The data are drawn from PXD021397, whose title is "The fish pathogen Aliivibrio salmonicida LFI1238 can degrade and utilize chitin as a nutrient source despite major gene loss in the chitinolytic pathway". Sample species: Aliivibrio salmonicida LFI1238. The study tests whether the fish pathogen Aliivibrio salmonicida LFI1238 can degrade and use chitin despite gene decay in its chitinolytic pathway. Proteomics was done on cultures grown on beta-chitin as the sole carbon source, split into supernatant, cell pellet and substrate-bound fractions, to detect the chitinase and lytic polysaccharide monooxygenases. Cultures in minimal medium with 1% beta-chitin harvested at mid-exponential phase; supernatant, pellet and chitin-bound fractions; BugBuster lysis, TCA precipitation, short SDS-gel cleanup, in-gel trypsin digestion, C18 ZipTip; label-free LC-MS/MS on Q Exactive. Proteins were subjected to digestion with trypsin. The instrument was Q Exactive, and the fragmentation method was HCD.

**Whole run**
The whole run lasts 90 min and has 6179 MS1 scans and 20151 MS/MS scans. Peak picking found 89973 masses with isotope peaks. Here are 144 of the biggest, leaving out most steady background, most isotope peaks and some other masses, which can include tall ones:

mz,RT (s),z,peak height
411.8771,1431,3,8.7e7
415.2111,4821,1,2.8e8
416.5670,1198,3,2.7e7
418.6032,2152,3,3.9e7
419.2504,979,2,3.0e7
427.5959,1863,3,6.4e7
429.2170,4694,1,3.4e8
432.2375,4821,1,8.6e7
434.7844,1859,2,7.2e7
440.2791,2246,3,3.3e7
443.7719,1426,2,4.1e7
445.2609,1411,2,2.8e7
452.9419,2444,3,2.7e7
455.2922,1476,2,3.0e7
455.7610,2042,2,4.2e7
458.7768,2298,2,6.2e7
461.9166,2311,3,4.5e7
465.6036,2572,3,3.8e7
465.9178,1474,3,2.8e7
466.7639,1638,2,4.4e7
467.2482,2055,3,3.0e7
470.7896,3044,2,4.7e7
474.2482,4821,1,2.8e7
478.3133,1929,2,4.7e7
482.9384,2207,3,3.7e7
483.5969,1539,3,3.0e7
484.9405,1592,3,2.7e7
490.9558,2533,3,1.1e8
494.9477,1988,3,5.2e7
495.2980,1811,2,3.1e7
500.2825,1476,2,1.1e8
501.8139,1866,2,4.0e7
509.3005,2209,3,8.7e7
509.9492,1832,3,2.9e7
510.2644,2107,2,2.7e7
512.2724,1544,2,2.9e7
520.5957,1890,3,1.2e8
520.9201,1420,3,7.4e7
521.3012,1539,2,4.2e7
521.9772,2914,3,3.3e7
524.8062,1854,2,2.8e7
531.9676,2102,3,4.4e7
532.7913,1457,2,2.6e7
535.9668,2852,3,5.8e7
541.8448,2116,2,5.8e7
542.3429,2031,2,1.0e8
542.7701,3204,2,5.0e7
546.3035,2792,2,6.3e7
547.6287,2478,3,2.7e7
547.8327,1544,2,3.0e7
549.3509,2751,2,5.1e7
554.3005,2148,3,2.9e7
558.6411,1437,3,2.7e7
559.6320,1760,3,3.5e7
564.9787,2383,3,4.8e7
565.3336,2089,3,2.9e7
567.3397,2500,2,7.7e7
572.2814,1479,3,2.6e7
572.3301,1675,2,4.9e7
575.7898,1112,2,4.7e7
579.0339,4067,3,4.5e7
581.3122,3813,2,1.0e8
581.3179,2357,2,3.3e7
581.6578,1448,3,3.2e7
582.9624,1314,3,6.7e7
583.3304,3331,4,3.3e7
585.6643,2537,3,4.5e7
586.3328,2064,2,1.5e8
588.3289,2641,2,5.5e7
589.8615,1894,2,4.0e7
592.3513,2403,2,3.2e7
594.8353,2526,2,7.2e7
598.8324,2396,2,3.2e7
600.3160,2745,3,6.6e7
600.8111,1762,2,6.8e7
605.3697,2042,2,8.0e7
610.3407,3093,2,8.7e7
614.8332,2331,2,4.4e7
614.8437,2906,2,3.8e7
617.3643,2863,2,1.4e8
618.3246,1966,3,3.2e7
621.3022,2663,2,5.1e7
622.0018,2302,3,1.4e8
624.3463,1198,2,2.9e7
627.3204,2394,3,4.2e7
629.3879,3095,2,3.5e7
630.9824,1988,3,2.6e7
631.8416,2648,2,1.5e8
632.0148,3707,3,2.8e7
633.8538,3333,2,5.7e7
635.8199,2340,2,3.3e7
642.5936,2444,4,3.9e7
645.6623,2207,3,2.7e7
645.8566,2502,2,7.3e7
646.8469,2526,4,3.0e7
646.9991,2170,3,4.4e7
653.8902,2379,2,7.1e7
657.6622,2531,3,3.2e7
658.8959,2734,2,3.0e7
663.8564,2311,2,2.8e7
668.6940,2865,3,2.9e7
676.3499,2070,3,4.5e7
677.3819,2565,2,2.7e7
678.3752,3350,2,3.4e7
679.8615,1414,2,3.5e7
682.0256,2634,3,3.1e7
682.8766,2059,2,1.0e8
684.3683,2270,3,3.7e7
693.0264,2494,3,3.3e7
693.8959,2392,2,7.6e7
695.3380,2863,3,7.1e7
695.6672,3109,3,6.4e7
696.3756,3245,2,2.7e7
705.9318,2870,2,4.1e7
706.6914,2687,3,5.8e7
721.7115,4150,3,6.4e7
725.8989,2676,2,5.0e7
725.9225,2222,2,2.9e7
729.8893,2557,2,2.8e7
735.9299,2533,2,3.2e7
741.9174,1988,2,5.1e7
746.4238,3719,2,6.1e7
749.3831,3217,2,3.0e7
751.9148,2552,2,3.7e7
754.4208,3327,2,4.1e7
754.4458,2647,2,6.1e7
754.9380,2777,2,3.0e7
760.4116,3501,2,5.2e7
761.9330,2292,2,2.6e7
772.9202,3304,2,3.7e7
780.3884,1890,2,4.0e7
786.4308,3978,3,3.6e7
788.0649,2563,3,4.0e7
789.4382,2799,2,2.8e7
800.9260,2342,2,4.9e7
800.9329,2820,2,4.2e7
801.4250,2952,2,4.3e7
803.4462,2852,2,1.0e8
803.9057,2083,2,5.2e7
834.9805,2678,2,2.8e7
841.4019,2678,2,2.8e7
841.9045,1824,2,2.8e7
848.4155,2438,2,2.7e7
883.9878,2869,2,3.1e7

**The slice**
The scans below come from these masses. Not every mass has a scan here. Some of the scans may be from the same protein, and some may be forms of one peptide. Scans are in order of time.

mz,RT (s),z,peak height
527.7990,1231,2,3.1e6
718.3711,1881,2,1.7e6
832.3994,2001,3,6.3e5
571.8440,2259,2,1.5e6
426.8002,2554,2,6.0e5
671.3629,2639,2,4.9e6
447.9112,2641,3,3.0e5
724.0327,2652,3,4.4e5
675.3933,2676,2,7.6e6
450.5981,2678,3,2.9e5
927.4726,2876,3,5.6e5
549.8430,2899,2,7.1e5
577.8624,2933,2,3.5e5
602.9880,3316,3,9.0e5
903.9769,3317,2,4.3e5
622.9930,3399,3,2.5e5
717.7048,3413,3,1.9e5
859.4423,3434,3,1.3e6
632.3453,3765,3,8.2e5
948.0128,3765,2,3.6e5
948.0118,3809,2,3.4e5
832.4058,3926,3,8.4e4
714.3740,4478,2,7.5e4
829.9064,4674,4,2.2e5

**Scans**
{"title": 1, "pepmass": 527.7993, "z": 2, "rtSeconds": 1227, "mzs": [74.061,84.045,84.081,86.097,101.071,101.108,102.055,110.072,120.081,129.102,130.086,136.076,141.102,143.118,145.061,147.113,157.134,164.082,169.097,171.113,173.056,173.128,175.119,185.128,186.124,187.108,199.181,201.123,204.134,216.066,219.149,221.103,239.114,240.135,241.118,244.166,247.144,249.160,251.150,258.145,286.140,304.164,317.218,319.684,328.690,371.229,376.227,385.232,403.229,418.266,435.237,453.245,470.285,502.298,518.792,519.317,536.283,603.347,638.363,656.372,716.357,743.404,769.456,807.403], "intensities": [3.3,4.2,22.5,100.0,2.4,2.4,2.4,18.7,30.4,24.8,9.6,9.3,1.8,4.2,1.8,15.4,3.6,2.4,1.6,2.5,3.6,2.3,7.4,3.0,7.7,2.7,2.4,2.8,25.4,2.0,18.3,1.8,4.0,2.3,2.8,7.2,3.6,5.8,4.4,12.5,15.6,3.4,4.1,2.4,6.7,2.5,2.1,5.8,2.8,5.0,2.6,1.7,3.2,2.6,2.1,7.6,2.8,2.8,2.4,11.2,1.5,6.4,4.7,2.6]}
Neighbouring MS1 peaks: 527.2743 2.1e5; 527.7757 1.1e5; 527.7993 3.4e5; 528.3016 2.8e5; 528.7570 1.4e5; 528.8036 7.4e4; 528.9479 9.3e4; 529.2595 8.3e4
First choice: not identified
Part of the spectrum fits: VFGM[Oxidation]TVVER/2 at m/z 527.27, with 175.12 [y1], 247.14 [b2], 304.16 [b3], 403.23 [y3], 502.30 [y4], 603.35 [y5], 807.40 [y7]

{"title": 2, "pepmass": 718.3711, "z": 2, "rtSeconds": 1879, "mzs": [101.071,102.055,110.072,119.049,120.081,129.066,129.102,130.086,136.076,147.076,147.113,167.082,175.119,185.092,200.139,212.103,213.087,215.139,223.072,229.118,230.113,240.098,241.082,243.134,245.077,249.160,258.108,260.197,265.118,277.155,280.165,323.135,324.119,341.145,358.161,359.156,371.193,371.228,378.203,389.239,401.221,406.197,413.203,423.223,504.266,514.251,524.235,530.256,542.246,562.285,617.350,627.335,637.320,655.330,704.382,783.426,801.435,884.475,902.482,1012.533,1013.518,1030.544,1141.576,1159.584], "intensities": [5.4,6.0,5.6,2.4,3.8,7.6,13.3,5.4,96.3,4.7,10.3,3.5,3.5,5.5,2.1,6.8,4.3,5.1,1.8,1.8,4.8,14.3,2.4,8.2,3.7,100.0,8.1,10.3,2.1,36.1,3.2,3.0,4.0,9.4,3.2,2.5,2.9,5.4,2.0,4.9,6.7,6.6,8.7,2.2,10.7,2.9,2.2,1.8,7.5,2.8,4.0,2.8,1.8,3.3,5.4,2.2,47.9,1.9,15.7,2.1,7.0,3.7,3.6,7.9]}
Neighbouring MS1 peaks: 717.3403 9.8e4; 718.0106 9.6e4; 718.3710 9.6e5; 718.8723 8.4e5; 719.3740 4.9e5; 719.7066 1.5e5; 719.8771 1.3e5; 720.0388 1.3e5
First choice: YLEQTPSIDELK - very high, 99%
Protein: Arsenate reductase (VSAL_I2385, B6EJT8)
Labelled peaks: 101.07 [immonium Q], 102.06 [immonium E], 129.10 [y1-H2O], 130.09 [y1-NH3], 136.08 [immonium Y], 147.11 [y1], 167.08 [int. PS-H2O], 185.09 [int. PS], 212.10 [int. QT-H2O], 215.14 [int. LE-CO], 229.12 [int. ID], 230.11 [int. QT], 240.10 [int. EQ-H2O], 243.13 [int. LE], 245.08 [int. DE], 249.16 [a2], 258.11 [int. EQ], 260.20 [y2], 277.16 [b2], 341.15 [int. EQT-H2O], 358.16 [int. IDE], 359.16 [int. EQT], 371.19 [int. LEQ], 371.23 [y3-H2O], 378.20 [a3], 389.24 [y3], 401.22 [y7 2+], 406.20 [b3], 413.20 [int. PSID], 504.27 [y4], 542.25 [int. PSIDE], 617.35 [y5], 655.33 [int. PSIDEL], 704.38 [y6], 783.43 [y7-H2O], 801.44 [y7], 884.48 [y8-H2O], 902.48 [y8], 1012.53 [y9-H2O], 1013.52 [y9-NH3], 1030.54 [y9], 1141.58 [y10-H2O], 1159.58 [y10]

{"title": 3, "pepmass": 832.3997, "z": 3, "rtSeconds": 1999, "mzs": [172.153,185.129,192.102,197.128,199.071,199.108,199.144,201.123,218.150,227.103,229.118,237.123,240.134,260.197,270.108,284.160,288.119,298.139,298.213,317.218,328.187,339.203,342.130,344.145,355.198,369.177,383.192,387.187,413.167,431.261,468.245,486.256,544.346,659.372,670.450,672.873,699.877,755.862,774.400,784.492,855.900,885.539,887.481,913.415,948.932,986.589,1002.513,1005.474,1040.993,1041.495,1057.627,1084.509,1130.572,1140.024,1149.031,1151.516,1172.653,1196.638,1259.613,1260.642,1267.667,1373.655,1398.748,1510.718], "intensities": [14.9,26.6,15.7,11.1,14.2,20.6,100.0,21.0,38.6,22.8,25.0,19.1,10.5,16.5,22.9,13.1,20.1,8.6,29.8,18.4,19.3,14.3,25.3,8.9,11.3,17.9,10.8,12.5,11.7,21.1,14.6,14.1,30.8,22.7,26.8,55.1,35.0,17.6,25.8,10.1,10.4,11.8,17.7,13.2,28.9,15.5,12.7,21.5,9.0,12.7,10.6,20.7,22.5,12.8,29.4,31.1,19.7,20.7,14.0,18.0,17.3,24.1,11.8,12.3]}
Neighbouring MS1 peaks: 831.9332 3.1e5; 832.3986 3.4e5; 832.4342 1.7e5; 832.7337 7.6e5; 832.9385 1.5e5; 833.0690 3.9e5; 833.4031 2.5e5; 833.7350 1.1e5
First choice: no confident match

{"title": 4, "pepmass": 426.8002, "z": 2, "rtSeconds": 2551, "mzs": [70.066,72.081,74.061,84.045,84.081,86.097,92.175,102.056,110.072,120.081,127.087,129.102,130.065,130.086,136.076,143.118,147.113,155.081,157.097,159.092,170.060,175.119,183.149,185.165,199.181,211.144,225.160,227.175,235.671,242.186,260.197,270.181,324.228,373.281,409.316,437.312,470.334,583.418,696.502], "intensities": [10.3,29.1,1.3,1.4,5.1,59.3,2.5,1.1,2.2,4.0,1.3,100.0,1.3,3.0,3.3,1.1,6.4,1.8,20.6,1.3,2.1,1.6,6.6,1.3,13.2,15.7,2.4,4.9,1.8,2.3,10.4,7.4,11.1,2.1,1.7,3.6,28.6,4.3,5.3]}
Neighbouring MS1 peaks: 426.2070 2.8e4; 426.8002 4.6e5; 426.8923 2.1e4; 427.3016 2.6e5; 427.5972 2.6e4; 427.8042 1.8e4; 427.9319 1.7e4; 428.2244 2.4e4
First choice: GVLLPLLK - very high, 99%
Protein: Shikimate dehydrogenase (NADP(+)) (aroE, B6EP29)
Labelled peaks: 70.07 [immonium P], 72.08 [immonium V], 84.08 [immonium K-NH3], 86.10 [immonium L/I], 129.10 [a2], 130.09 [y1-NH3], 147.11 [y1], 157.10 [b2], 183.15 [int. LP-CO], 199.18 [int. LL-CO], 211.14 [int. LP], 227.18 [int. LL], 235.67 [y4 2+], 242.19 [a3], 260.20 [y2], 270.18 [b3], 324.23 [int. LLP], 373.28 [y3], 437.31 [int. LLPL], 470.33 [y4], 583.42 [y5], 696.50 [y6]

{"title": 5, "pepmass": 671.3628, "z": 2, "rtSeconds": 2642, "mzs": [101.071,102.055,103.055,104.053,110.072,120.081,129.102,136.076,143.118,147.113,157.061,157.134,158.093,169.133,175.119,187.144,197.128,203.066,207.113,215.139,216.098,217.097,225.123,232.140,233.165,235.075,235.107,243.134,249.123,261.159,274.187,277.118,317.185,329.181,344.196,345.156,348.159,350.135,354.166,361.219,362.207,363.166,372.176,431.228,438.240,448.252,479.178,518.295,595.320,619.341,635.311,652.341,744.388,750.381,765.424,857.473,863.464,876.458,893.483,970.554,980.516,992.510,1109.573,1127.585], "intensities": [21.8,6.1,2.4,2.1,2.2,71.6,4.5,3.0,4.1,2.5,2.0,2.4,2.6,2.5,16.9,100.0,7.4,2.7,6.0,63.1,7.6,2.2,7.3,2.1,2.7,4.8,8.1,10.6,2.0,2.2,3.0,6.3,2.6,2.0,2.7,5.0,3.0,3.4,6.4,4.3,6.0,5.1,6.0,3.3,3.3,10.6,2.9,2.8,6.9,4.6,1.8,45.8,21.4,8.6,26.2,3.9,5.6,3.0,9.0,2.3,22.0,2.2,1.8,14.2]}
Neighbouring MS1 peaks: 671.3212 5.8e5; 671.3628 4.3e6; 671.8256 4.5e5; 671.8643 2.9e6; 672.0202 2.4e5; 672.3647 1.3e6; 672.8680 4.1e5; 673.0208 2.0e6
First choice: TLFSQLGFSSVR - very high, 99%
Protein: Arsenate reductase (VSAL_I2385, B6EJT8)
Labelled peaks: 101.07 [immonium Q], 120.08 [immonium F], 158.09 [y1-NH3], 175.12 [y1], 187.14 [a2], 197.13 [b2-H2O], 207.11 [int. FS-CO], 215.14 [b2], 216.10 [int. SQ], 217.10 [int. FS-H2O], 233.17 [int. LF-CO], 235.11 [int. FS], 261.16 [int. LF], 274.19 [y2], 329.18 [int. SQL], 344.20 [b3-H2O], 345.16 [int. FSQ-H2O], 361.22 [y3], 362.21 [b3], 363.17 [int. FSQ], 431.23 [b4-H2O], 438.24 [y8-H2O 2+], 448.25 [y4], 595.32 [y5], 635.31 [y6-NH3], 652.34 [y6], 765.42 [y7], 876.46 [b8-H2O], 893.48 [y8], 980.52 [y9], 1109.57 [y10-H2O], 1127.59 [y10]

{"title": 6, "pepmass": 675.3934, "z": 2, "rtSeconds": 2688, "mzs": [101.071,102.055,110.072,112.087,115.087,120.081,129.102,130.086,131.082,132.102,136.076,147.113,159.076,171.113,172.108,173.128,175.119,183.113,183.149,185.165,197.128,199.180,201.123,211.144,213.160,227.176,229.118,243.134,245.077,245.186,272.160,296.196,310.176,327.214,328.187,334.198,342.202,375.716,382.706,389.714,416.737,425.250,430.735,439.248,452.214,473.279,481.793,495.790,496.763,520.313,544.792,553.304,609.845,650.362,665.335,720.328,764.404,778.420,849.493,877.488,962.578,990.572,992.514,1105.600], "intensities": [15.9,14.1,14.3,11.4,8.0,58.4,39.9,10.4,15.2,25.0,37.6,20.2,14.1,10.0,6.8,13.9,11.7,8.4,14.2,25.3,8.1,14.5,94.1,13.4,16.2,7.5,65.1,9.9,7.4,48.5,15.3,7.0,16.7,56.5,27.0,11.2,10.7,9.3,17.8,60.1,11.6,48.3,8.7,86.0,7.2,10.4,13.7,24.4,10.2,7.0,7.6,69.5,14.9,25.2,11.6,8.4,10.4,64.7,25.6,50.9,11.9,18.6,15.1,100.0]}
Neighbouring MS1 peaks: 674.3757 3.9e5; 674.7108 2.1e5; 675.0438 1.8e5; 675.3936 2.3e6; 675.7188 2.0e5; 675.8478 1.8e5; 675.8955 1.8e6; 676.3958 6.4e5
First choice: IGRPPEQVLDIL - very high, 99%
Protein: Arsenate reductase (VSAL_I2385, B6EJT8)
Labelled peaks: 101.07 [immonium Q], 102.06 [immonium E], 112.09 [immonium R-NH3], 132.10 [y1], 171.11 [b2], 185.17 [int. VL-CO], 201.12 [int. LD-CO], 213.16 [int. VL], 227.18 [y2-H2O], 229.12 [int. LD], 245.19 [y2], 327.21 [b3], 328.19 [int. VLD], 342.20 [y3-H2O], 389.71 [b7 2+], 430.74 [b8-NH3 2+], 439.25 [b8 2+], 452.21 [int. PPEQ], 495.79 [b9 2+], 544.79 [b10-NH3 2+], 553.30 [b10 2+], 609.85 [b11 2+], 650.36 [b6], 778.42 [b7], 849.49 [a8], 877.49 [b8], 962.58 [a9], 990.57 [b9], 1105.60 [b10]

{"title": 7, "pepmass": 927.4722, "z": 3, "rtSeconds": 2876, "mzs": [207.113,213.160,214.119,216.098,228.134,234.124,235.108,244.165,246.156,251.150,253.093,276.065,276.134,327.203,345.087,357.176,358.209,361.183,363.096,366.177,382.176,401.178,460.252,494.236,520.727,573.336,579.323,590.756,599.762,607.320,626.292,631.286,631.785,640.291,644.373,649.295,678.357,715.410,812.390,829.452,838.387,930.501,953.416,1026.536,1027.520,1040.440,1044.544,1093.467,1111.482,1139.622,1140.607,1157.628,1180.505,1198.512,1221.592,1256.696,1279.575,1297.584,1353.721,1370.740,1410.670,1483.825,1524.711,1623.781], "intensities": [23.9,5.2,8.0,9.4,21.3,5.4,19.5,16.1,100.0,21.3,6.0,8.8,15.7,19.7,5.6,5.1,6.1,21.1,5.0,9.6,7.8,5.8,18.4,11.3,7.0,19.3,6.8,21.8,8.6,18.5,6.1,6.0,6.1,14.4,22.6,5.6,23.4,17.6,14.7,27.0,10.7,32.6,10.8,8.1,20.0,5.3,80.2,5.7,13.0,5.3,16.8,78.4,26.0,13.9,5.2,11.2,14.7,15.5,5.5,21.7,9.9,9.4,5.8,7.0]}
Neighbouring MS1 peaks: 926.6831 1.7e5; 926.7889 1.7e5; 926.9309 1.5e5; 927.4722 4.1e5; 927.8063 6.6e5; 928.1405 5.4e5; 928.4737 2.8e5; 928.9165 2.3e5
First choice: LHDQLAC[Carbamidomethyl]DSASVLNVINTNAAIVDAR - very high, 99%
Protein: Sulfurtransferase (Rhodanese-like protein) (VSAL_I1421, B6EKT3)
Labelled peaks: 213.16 [int. VL], 214.12 [int. NV], 216.10 [int. NT], 228.13 [int. LN], 246.16 [y2], 251.15 [b2], 253.09 [int. HD], 276.07 [int. C[Carbamidomethyl]D], 327.20 [int. VLN], 345.09 [int. C[Carbamidomethyl]DS-H2O], 357.18 [int. DQL], 358.21 [y7 2+], 361.18 [y3], 363.10 [int. C[Carbamidomethyl]DS], 366.18 [b3], 401.18 [int. NTNA], 460.25 [y4], 494.24 [b4], 520.73 [b9 2+], 573.34 [y5], 579.32 [y11 2+], 590.76 [b11-H2O 2+], 599.76 [b11 2+], 607.32 [b5], 640.29 [b12-H2O 2+], 644.37 [y6], 649.30 [b12 2+], 678.36 [b6], 715.41 [y7], 812.39 [b15 2+], 829.45 [y8], 838.39 [b7], 930.50 [y9], 953.42 [b8], 1026.54 [y10-H2O], 1027.52 [y10-NH3], 1040.44 [b9], 1044.54 [y10], 1093.47 [b10-H2O], 1111.48 [b10], 1139.62 [y11-H2O], 1140.61 [y11-NH3], 1157.63 [y11], 1180.51 [b11-H2O], 1198.51 [b11], 1256.70 [y12], 1279.58 [b12-H2O], 1297.58 [b12], 1353.72 [y13-NH3], 1370.74 [y13], 1410.67 [b13], 1483.83 [y14], 1524.71 [b14], 1623.78 [b15]

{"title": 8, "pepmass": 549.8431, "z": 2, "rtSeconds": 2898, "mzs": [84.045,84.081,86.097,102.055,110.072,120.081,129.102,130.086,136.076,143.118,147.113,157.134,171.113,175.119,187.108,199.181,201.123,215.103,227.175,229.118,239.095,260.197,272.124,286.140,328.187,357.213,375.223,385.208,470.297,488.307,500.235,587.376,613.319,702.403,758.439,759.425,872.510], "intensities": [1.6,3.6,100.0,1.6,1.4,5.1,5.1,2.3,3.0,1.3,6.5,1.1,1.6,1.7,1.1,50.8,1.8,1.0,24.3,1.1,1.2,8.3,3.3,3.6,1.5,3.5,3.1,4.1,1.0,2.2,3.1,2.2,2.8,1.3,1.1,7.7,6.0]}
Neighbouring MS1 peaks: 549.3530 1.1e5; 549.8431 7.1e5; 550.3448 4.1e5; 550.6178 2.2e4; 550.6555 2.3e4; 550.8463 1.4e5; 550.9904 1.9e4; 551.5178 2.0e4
First choice: LLIGDVIN[Deamidated]IK - very high, 99%
Protein: Cell wall lytic enzyme (VSAL_I1622, B6EMC4)
Labelled peaks: 84.08 [immonium K-NH3], 86.10 [immonium L/I], 129.10 [y1-H2O], 130.09 [y1-NH3], 143.12 [int. IG-CO], 147.11 [y1], 171.11 [int. IG], 187.11 [int. DV-CO], 199.18 [a2], 201.12 [int. IN[Deamidated]-CO], 215.10 [int. DV], 227.18 [b2], 229.12 [int. IN[Deamidated]], 260.20 [y2], 272.12 [int. GDV], 286.14 [int. IGD], 328.19 [int. DVI], 357.21 [y3-H2O], 375.22 [y3], 385.21 [int. IGDV], 470.30 [y4-H2O], 488.31 [y4], 587.38 [y5], 702.40 [y6], 759.43 [y7], 872.51 [y8]

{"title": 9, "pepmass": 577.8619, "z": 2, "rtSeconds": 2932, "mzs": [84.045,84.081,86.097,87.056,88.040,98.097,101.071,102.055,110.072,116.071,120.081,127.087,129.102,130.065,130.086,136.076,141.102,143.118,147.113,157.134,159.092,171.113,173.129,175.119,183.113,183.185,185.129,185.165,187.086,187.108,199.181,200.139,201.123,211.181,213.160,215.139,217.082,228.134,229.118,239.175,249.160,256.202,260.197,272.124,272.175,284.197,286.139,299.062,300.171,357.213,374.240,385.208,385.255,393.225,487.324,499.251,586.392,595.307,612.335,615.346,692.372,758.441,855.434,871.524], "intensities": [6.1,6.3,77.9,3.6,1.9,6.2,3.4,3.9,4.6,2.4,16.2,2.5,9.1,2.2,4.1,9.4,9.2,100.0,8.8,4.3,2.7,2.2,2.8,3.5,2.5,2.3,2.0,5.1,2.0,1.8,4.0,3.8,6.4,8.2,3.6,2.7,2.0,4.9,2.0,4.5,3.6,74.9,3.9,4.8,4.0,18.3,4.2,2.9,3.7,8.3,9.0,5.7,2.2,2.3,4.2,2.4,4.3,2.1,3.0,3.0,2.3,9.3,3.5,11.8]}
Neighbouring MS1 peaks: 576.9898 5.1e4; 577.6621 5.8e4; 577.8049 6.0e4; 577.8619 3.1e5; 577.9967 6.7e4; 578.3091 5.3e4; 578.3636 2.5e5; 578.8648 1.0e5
Relative to scan 8, this peptide measures about 56.04 Da heavier. Shared peaks include that scan's y1 and y2. Moved by the same mass: that scan's y6 to 758.44 (y7 here).
First choice: [Carbamidomethyl]-LLIGDVINIK - high, 90%
Protein: Cell wall lytic enzyme (VSAL_I1622, B6EMC4)
Labelled peaks: 84.08 [immonium K-NH3], 86.10 [immonium L/I], 87.06 [immonium N], 88.04 [immonium D], 129.10 [y1-H2O], 130.09 [y1-NH3], 143.12 [a1], 147.11 [y1], 171.11 [b1], 185.17 [int. VI-CO], 200.14 [int. IN-CO], 213.16 [int. VI], 228.13 [int. IN], 256.20 [a2], 260.20 [y2], 272.12 [int. GDV], 284.20 [b2], 286.14 [int. IGD], 357.21 [y3-NH3], 374.24 [y3], 385.21 [int. IGDV], 487.32 [y4], 586.39 [y5], 758.44 [y7], 871.52 [y8]

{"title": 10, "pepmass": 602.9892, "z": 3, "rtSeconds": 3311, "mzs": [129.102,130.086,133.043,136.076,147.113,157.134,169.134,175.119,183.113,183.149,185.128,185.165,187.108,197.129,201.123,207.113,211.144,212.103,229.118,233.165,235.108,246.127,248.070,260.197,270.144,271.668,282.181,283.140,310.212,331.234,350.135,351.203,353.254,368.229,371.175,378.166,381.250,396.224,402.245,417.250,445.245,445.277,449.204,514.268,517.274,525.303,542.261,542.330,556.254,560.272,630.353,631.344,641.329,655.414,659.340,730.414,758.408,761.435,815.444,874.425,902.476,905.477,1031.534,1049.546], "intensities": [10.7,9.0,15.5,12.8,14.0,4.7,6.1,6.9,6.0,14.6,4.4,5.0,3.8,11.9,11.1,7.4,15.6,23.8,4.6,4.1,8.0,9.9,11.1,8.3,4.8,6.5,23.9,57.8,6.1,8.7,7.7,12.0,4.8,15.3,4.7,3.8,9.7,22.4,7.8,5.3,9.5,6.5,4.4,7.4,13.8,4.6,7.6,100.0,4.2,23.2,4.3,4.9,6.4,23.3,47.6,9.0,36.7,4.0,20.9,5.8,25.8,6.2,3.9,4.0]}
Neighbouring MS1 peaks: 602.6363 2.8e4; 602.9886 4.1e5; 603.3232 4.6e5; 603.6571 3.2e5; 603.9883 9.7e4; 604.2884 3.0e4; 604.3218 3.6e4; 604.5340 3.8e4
First choice: VPLAYDVFSC[Carbamidomethyl]LPNAIK - very high, 99%
Protein: Sulfurtransferase (Rhodanese-like protein) (VSAL_I1421, B6EKT3)
Labelled peaks: 129.10 [y1-H2O], 130.09 [y1-NH3], 133.04 [immonium C(cam)], 136.08 [immonium Y], 147.11 [y1], 157.13 [int. LA-CO], 169.13 [a2], 183.15 [int. PL-CO], 185.13 [int. LA], 197.13 [b2], 207.11 [int. AY-CO], 211.14 [int. PL], 212.10 [int. PN], 235.11 [int. AY], 248.07 [int. SC[Carbamidomethyl]], 260.20 [y2], 271.67 [y5 2+], 282.18 [int. PLA], 283.14 [int. PNA], 310.21 [b3], 331.23 [y3], 350.14 [int. AYD], 353.25 [a4], 371.18 [int. C[Carbamidomethyl]LP], 378.17 [int. YDV], 381.25 [b4], 396.22 [int. LPNA], 445.25 [int. PLAY], 445.28 [y4], 449.20 [int. AYDV], 525.30 [y5-NH3], 542.33 [y5], 560.27 [int. PLAYD], 631.34 [a6], 641.33 [b6-H2O], 655.41 [y6], 659.34 [b6], 730.41 [a7], 758.41 [b7], 815.44 [y7], 902.48 [y8], 905.48 [b8], 1031.53 [y9-H2O], 1049.55 [y9]

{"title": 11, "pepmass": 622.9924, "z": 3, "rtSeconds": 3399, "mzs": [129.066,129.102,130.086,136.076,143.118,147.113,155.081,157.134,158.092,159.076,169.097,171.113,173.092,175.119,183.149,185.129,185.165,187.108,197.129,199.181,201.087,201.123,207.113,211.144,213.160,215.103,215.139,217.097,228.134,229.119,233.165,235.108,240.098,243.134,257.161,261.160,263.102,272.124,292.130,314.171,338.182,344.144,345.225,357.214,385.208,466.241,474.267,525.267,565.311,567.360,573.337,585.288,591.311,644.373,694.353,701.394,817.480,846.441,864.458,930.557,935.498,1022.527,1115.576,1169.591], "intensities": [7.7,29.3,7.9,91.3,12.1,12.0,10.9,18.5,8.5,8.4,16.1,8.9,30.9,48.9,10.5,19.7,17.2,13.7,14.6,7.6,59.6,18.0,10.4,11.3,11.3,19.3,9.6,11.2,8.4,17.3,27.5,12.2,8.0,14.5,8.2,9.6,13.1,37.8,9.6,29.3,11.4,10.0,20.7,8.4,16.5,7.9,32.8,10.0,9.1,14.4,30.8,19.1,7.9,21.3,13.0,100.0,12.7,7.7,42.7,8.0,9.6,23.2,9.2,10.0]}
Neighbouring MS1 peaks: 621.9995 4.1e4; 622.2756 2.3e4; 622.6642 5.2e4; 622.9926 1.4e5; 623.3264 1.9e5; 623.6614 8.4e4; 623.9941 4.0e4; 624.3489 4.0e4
First choice: AEALAEIFSAYGAVEAVR - very high, 99%
Protein: Shikimate dehydrogenase (NADP(+)) (aroE, B6EP29)
Labelled peaks: 129.07 [int. GA], 136.08 [immonium Y], 143.12 [int. AV-CO], 157.13 [int. AL-CO], 158.09 [y1-NH3], 159.08 [int. SA], 171.11 [int. AV], 173.09 [a2], 175.12 [y1], 185.13 [int. AL], 201.09 [b2], 201.12 [int. VE-CO], 207.11 [int. FS-CO], 215.14 [int. EI-CO], 217.10 [int. FS-H2O], 228.13 [int. GAV], 229.12 [int. VE], 233.17 [int. IF-CO], 235.11 [int. FS], 243.13 [int. EI], 257.16 [y2-NH3], 261.16 [int. IF], 272.12 [b3], 292.13 [int. AYG], 314.17 [int. EAL], 345.23 [y3], 357.21 [a4], 385.21 [b4], 474.27 [y4], 573.34 [y5], 585.29 [b6], 644.37 [y6], 701.39 [y7], 846.44 [y8-H2O], 864.46 [y8], 935.50 [y9], 1022.53 [y10], 1169.59 [y11]

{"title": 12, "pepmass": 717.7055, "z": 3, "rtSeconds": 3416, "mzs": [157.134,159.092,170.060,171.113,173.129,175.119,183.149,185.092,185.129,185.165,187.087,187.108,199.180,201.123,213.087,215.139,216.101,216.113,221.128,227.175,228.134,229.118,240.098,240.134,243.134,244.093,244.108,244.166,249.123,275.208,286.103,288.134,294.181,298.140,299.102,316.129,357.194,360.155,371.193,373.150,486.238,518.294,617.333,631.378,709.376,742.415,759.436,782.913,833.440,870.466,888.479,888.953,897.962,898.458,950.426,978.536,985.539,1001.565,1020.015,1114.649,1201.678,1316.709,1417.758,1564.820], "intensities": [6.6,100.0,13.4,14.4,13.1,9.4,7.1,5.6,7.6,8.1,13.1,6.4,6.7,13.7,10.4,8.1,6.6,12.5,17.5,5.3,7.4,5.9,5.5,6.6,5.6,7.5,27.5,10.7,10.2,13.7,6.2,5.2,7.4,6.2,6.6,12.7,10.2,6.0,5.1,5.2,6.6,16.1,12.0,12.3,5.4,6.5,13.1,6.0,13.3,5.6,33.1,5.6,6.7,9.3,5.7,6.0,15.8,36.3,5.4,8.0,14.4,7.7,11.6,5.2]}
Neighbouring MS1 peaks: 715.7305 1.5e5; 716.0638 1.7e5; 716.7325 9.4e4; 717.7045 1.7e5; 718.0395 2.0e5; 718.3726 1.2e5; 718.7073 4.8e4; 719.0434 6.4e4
First choice: LGWETFTDSIIEQLNEKK - very high, 99%
Protein: Uracil-DNA glycosylase (ung, B6EKY3)
Labelled peaks: 159.09 [immonium W], 171.11 [b2], 173.13 [int. SI-CO], 199.18 [int. II-CO], 201.12 [int. SI], 215.14 [int. IE-CO], 216.11 [int. GW-CO], 221.13 [int. TF-CO], 227.18 [int. II], 228.13 [int. LN], 243.13 [int. IE], 244.09 [int. NE], 244.11 [int. GW], 249.12 [int. TF], 275.21 [y2], 288.13 [int. WE-CO], 316.13 [int. WE], 357.19 [b3], 371.19 [int. IEQ], 373.15 [int. GWE], 486.24 [b4], 518.29 [y4], 631.38 [y5], 709.38 [y12 2+], 742.42 [y6-NH3], 759.44 [y6], 782.91 [y13 2+], 833.44 [y14 2+], 870.47 [y7-H2O], 888.48 [y7], 888.95 [y15-H2O 2+], 897.96 [y15 2+], 898.46 [y15 2+ isotope], 950.43 [b8], 1001.57 [y8], 1114.65 [y9], 1201.68 [y10], 1316.71 [y11], 1417.76 [y12], 1564.82 [y13]

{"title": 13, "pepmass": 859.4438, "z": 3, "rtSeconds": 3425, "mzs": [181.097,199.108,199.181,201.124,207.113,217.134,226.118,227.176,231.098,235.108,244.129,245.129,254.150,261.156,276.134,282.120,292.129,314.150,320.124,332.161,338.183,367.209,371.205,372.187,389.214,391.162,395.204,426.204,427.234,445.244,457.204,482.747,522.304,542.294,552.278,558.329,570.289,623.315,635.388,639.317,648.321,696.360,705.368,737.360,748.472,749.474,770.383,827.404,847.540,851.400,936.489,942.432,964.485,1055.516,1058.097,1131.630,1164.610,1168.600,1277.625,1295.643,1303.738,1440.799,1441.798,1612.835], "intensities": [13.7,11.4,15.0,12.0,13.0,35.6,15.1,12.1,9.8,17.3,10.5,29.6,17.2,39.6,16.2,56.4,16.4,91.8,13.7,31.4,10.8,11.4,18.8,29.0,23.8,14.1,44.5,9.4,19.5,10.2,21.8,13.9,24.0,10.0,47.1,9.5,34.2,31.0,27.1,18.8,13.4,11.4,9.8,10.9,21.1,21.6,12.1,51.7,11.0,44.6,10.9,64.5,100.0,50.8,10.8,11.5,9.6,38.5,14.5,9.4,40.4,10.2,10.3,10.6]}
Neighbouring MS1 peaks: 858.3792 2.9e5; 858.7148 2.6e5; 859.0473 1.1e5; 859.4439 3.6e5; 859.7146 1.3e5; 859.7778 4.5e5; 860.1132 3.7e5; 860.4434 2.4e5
First choice: SGHIPSSANLPFSILLDGFAYQNK - very high, 99%
Protein: Sulfurtransferase (Rhodanese-like protein) (VSAL_I1421, B6EKT3)
Labelled peaks: 199.18 [int. IL-CO], 201.12 [int. SI], 217.13 [int. PF-CO], 227.18 [int. IL], 244.13 [y2-NH3], 245.13 [int. PF], 261.16 [y2], 276.13 [int. GFA], 282.12 [b3], 292.13 [int. YQ], 314.15 [int. PFS-H2O], 320.12 [int. DGF], 332.16 [int. PFS], 367.21 [a4], 371.21 [y3-H2O], 372.19 [y3-NH3], 389.21 [y3], 391.16 [int. DGFA], 395.20 [b4], 426.20 [b9 2+], 445.24 [int. LPFS], 457.20 [int. PSSAN], 482.75 [b10 2+], 552.28 [y4], 558.33 [int. PFSIL], 570.29 [int. PSSANL], 623.32 [y5], 639.32 [b13-H2O 2+], 648.32 [b13 2+], 737.36 [b8], 770.38 [y6], 827.40 [y7], 851.40 [b9], 936.49 [a10], 942.43 [y8], 964.49 [b10], 1055.52 [y9], 1168.60 [y10], 1277.63 [b13-H2O], 1295.64 [b13], 1612.84 [y14]
Probably mixed in: YADDYDFQTDSDC[Carbamidomethyl]EVILALYR/3 at m/z 858.05, with 235.11 [b2], 338.18 [y2], 522.30 [y4], 635.39 [y5], 748.47 [y6], 847.54 [y7]

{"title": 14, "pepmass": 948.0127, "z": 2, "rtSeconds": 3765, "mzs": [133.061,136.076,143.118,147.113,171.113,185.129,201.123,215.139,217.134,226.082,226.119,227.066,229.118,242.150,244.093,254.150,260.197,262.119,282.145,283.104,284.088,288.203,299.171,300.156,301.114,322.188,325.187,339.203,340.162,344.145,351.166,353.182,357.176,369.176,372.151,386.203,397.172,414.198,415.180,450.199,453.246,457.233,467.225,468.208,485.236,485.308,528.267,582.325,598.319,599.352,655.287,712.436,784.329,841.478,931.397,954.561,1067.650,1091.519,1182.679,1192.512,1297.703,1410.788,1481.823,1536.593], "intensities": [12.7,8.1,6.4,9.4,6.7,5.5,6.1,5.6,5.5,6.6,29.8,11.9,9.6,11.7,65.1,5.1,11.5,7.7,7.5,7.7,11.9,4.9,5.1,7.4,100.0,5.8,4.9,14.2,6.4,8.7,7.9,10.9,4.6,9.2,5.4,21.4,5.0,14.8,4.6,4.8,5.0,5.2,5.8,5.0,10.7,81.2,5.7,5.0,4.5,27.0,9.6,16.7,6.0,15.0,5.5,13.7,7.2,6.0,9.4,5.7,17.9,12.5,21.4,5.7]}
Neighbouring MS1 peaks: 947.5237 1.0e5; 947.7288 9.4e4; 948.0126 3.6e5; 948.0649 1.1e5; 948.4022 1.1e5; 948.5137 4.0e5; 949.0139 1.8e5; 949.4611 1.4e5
First choice: DQGIALDDLLQ[Deamidated]LNPQIK - very high, 99%
Protein: Cell wall lytic enzyme (VSAL_I1622, B6EMC4)
Labelled peaks: 143.12 [int. GI-CO], 147.11 [y1], 171.11 [int. GI], 185.13 [int. IA], 201.12 [int. LD-CO], 226.08 [b2-H2O], 226.12 [int. PQ], 227.07 [b2-NH3], 229.12 [int. LD], 242.15 [int. QI], 244.09 [b2], 260.20 [y2], 283.10 [b3-H2O], 284.09 [b3-NH3], 299.17 [int. QGI], 300.16 [int. ALD], 301.11 [b3], 325.19 [int. LNP], 339.20 [int. PQI], 340.16 [int. NPQ], 344.15 [int. LDD], 357.18 [int. Q[Deamidated]LN], 386.20 [a4], 397.17 [b4-NH3], 414.20 [b4], 415.18 [int. ALDD], 453.25 [int. LNPQ], 457.23 [int. LDDL], 467.23 [b5-H2O], 468.21 [b5-NH3], 485.24 [b5], 485.31 [y4], 582.33 [y5-NH3], 598.32 [b6], 599.35 [y5], 712.44 [y6], 841.48 [y7], 954.56 [y8], 1067.65 [y9], 1182.68 [y10], 1297.70 [y11], 1410.79 [y12], 1481.82 [y13]

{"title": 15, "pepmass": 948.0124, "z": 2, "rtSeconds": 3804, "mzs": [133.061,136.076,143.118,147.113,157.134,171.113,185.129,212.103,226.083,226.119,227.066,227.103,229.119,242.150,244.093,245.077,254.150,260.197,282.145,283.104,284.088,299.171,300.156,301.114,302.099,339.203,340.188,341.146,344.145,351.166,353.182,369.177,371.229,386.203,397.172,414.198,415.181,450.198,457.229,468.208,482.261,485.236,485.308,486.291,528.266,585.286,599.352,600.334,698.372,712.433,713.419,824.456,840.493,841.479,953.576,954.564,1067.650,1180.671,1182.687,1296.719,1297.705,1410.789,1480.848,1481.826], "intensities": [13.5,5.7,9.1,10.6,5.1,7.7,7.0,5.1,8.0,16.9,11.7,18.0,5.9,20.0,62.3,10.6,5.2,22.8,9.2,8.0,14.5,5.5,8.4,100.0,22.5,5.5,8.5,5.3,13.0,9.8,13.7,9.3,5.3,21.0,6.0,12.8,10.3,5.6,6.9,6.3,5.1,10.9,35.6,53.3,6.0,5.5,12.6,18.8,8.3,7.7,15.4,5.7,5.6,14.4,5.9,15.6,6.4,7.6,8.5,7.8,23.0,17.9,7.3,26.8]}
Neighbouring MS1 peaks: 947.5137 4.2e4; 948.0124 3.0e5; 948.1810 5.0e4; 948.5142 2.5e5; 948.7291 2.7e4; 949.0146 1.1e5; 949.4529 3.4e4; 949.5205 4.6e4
The same precursor as scan 14. A modification may sit on another residue here, which would move the fragments between the two sites. Recurring here: scan 14's y2, y4, y7, y8, y9, y11, y12 and y13.
First choice: DQGIALDDLLQLN[Deamidated]PQIK - moderate, 70% / DQGIALDDLLQLNPQ[Deamidated]IK - very low, 25%
The site of the modification is ambiguous.
Protein: Cell wall lytic enzyme (VSAL_I1622, B6EMC4)
Labelled peaks (first sequence): 143.12 [int. GI-CO], 147.11 [y1], 157.13 [int. IA-CO], 171.11 [int. GI], 185.13 [int. IA], 226.08 [b2-H2O], 226.12 [int. PQ], 227.07 [b2-NH3], 229.12 [int. LD], 242.15 [int. LQ], 244.09 [b2], 260.20 [y2], 283.10 [b3-H2O], 284.09 [b3-NH3], 299.17 [int. QGI], 300.16 [int. ALD], 301.11 [b3], 339.20 [int. PQI], 341.15 [int. N[Deamidated]PQ], 344.15 [int. LDD], 371.23 [y3-NH3], 386.20 [a4], 397.17 [b4-NH3], 414.20 [b4], 415.18 [int. ALDD], 457.23 [int. LDDL], 468.21 [b5-NH3], 485.24 [b5], 485.31 [y4], 600.33 [y5], 713.42 [y6], 824.46 [y7-NH3], 841.48 [y7], 954.56 [y8], 1067.65 [y9], 1297.71 [y11], 1410.79 [y12], 1481.83 [y13]

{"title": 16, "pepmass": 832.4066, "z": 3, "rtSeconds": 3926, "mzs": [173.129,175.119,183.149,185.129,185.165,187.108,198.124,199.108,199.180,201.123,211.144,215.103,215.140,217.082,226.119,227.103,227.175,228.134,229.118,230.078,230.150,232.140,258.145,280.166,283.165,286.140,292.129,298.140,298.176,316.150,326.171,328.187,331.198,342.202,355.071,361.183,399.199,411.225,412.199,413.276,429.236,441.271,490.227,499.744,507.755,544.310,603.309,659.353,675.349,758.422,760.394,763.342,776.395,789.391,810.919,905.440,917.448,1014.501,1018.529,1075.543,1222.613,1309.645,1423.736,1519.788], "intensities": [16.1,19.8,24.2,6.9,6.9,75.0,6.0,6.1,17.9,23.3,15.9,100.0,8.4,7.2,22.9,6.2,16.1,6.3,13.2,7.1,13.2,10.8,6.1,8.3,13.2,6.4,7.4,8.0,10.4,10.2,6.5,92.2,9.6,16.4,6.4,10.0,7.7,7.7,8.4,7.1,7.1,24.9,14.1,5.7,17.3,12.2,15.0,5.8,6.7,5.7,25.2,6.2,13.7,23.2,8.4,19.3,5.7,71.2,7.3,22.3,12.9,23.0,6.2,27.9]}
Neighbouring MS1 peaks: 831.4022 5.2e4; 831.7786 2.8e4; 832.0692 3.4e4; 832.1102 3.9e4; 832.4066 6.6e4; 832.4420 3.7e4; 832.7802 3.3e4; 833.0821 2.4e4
First choice: VMGFDNVYVLDGGLPQWIEEGR with an M+1 precursor - high, 90%
Protein: Sulfurtransferase (Rhodanese-like protein) (VSAL_I1421, B6EKT3)
Labelled peaks: 175.12 [y1], 232.14 [y2], 361.18 [y3], 490.23 [y4], 507.76 [y8 2+], 603.31 [y5], 763.34 [b7], 776.40 [y14-NH3 2+], 789.39 [y6], 917.45 [y7], 1014.50 [y8]

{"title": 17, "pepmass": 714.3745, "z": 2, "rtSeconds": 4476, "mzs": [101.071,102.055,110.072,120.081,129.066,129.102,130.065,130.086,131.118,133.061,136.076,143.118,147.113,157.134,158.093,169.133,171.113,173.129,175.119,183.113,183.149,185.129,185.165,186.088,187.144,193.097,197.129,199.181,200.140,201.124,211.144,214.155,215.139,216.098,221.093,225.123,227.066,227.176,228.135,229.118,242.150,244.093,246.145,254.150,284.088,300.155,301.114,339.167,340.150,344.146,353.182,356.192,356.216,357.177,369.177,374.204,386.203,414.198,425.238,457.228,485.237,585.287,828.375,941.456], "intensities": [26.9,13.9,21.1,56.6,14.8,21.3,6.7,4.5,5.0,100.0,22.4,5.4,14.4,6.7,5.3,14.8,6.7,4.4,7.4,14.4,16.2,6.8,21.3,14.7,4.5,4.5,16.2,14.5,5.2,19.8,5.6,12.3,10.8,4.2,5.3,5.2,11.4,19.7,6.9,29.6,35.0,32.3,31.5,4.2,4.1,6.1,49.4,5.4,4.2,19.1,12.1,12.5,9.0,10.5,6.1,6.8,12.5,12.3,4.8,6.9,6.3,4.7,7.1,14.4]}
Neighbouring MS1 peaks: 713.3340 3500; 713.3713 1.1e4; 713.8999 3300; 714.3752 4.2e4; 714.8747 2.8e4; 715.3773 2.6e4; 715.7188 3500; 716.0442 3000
Relative to scan 14, the neutral mass is about 467.28 Da lighter. Shared peaks include scan 14's b2, b3, b4 and b5. Moved by the same mass: scan 14's y7 to 374.20 (y3 here).
First choice: DQGIALDDLLQLN - very high, 99%
Protein: Cell wall lytic enzyme (VSAL_I1622, B6EMC4)
Labelled peaks: 101.07 [immonium Q], 133.06 [y1], 216.10 [a2], 227.07 [b2-NH3], 228.14 [y2-H2O], 229.12 [y2-NH3], 242.15 [int. GIA], 244.09 [b2], 246.15 [y2], 284.09 [b3-NH3], 300.16 [int. ALD], 301.11 [b3], 344.15 [int. LDD], 356.19 [y3-H2O], 357.18 [y3-NH3], 374.20 [y3], 386.20 [a4], 414.20 [b4], 457.23 [int. LDDL], 485.24 [b5], 828.38 [b8], 941.46 [b9]

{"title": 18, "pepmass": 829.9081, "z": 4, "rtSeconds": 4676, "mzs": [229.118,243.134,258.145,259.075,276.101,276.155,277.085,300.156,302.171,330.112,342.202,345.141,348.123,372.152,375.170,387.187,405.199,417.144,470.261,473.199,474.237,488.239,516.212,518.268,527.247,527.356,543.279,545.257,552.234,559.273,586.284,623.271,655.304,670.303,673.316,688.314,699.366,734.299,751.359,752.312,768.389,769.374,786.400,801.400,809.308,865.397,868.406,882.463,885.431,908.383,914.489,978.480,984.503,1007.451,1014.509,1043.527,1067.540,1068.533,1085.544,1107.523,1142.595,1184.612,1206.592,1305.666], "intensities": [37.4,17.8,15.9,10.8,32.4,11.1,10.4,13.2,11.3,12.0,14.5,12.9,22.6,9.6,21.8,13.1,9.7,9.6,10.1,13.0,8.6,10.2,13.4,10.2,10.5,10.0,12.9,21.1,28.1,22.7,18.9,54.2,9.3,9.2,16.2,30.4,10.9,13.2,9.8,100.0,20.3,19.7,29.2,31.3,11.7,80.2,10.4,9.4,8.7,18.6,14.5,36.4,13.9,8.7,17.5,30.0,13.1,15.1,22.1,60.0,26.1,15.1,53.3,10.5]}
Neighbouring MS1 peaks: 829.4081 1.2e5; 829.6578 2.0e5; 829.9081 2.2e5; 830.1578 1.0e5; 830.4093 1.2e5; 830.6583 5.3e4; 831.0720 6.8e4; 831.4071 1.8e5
First choice: unassigned

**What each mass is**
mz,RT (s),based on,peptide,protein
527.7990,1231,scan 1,not assigned,-
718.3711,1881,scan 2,YLEQTPSIDELK,Arsenate reductase (B6EJT8)
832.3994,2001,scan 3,not assigned,-
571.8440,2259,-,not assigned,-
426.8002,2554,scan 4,GVLLPLLK,aroE
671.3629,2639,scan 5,TLFSQLGFSSVR,Arsenate reductase (B6EJT8)
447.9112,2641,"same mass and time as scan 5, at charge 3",TLFSQLGFSSVR,Arsenate reductase (B6EJT8)
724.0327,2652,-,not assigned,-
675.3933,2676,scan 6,IGRPPEQVLDIL,Arsenate reductase (B6EJT8)
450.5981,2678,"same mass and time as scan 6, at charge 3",IGRPPEQVLDIL,Arsenate reductase (B6EJT8)
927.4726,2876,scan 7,LHDQLAC[Carbamidomethyl]DSASVLNVINTNAAIVDAR,Sulfurtransferase (Rhodanese-like protein) (B6EKT3)
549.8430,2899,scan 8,LLIGDVIN[Deamidated]IK,Cell wall lytic enzyme (B6EMC4)
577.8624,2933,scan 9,[Carbamidomethyl]-LLIGDVINIK,Cell wall lytic enzyme (B6EMC4)
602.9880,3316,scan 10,VPLAYDVFSC[Carbamidomethyl]LPNAIK,Sulfurtransferase (Rhodanese-like protein) (B6EKT3)
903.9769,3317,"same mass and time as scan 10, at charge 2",VPLAYDVFSC[Carbamidomethyl]LPNAIK,Sulfurtransferase (Rhodanese-like protein) (B6EKT3)
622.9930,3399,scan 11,AEALAEIFSAYGAVEAVR,aroE
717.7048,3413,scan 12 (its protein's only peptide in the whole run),LGWETFTDSIIEQLNEKK,ung (rests on one peptide)
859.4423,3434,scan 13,SGHIPSSANLPFSILLDGFAYQNK,Sulfurtransferase (Rhodanese-like protein) (B6EKT3)
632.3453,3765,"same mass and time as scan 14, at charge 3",DQGIALDDLLQ[Deamidated]LNPQIK,Cell wall lytic enzyme (B6EMC4)
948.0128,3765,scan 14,DQGIALDDLLQ[Deamidated]LNPQIK,Cell wall lytic enzyme (B6EMC4)
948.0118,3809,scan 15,DQGIALDDLLQLN[Deamidated]PQIK (site uncertain),Cell wall lytic enzyme (B6EMC4)
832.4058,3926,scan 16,VMGFDNVYVLDGGLPQWIEEGR with an M+1 precursor,Sulfurtransferase (Rhodanese-like protein) (B6EKT3)
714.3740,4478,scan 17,DQGIALDDLLQLN,Cell wall lytic enzyme (B6EMC4)
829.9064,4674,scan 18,not assigned,-

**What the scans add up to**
- Scans 2, 5 and 6: 3 peptides of Arsenate reductase (VSAL_I2385, B6EJT8). These scans cover residues 33-56 and 105-116 of its 116 residues.
- Scans 4 and 11: 2 peptides of Shikimate dehydrogenase (NADP(+)) (aroE, B6EP29). These scans cover residues 133-140 and 156-173 of its 273 residues.
- Scans 7, 10, 13 and 16: 4 peptides of Sulfurtransferase (Rhodanese-like protein) (VSAL_I1421, B6EKT3). These scans cover residues 34-49, 108-129, 148-173 and 191-214 of its 276 residues.
- Scans 8, 9, 14, 15 and 17: 3 peptides of Cell wall lytic enzyme (VSAL_I1622, B6EMC4). These scans cover residues 106-122 and 127-136 of its 136 residues.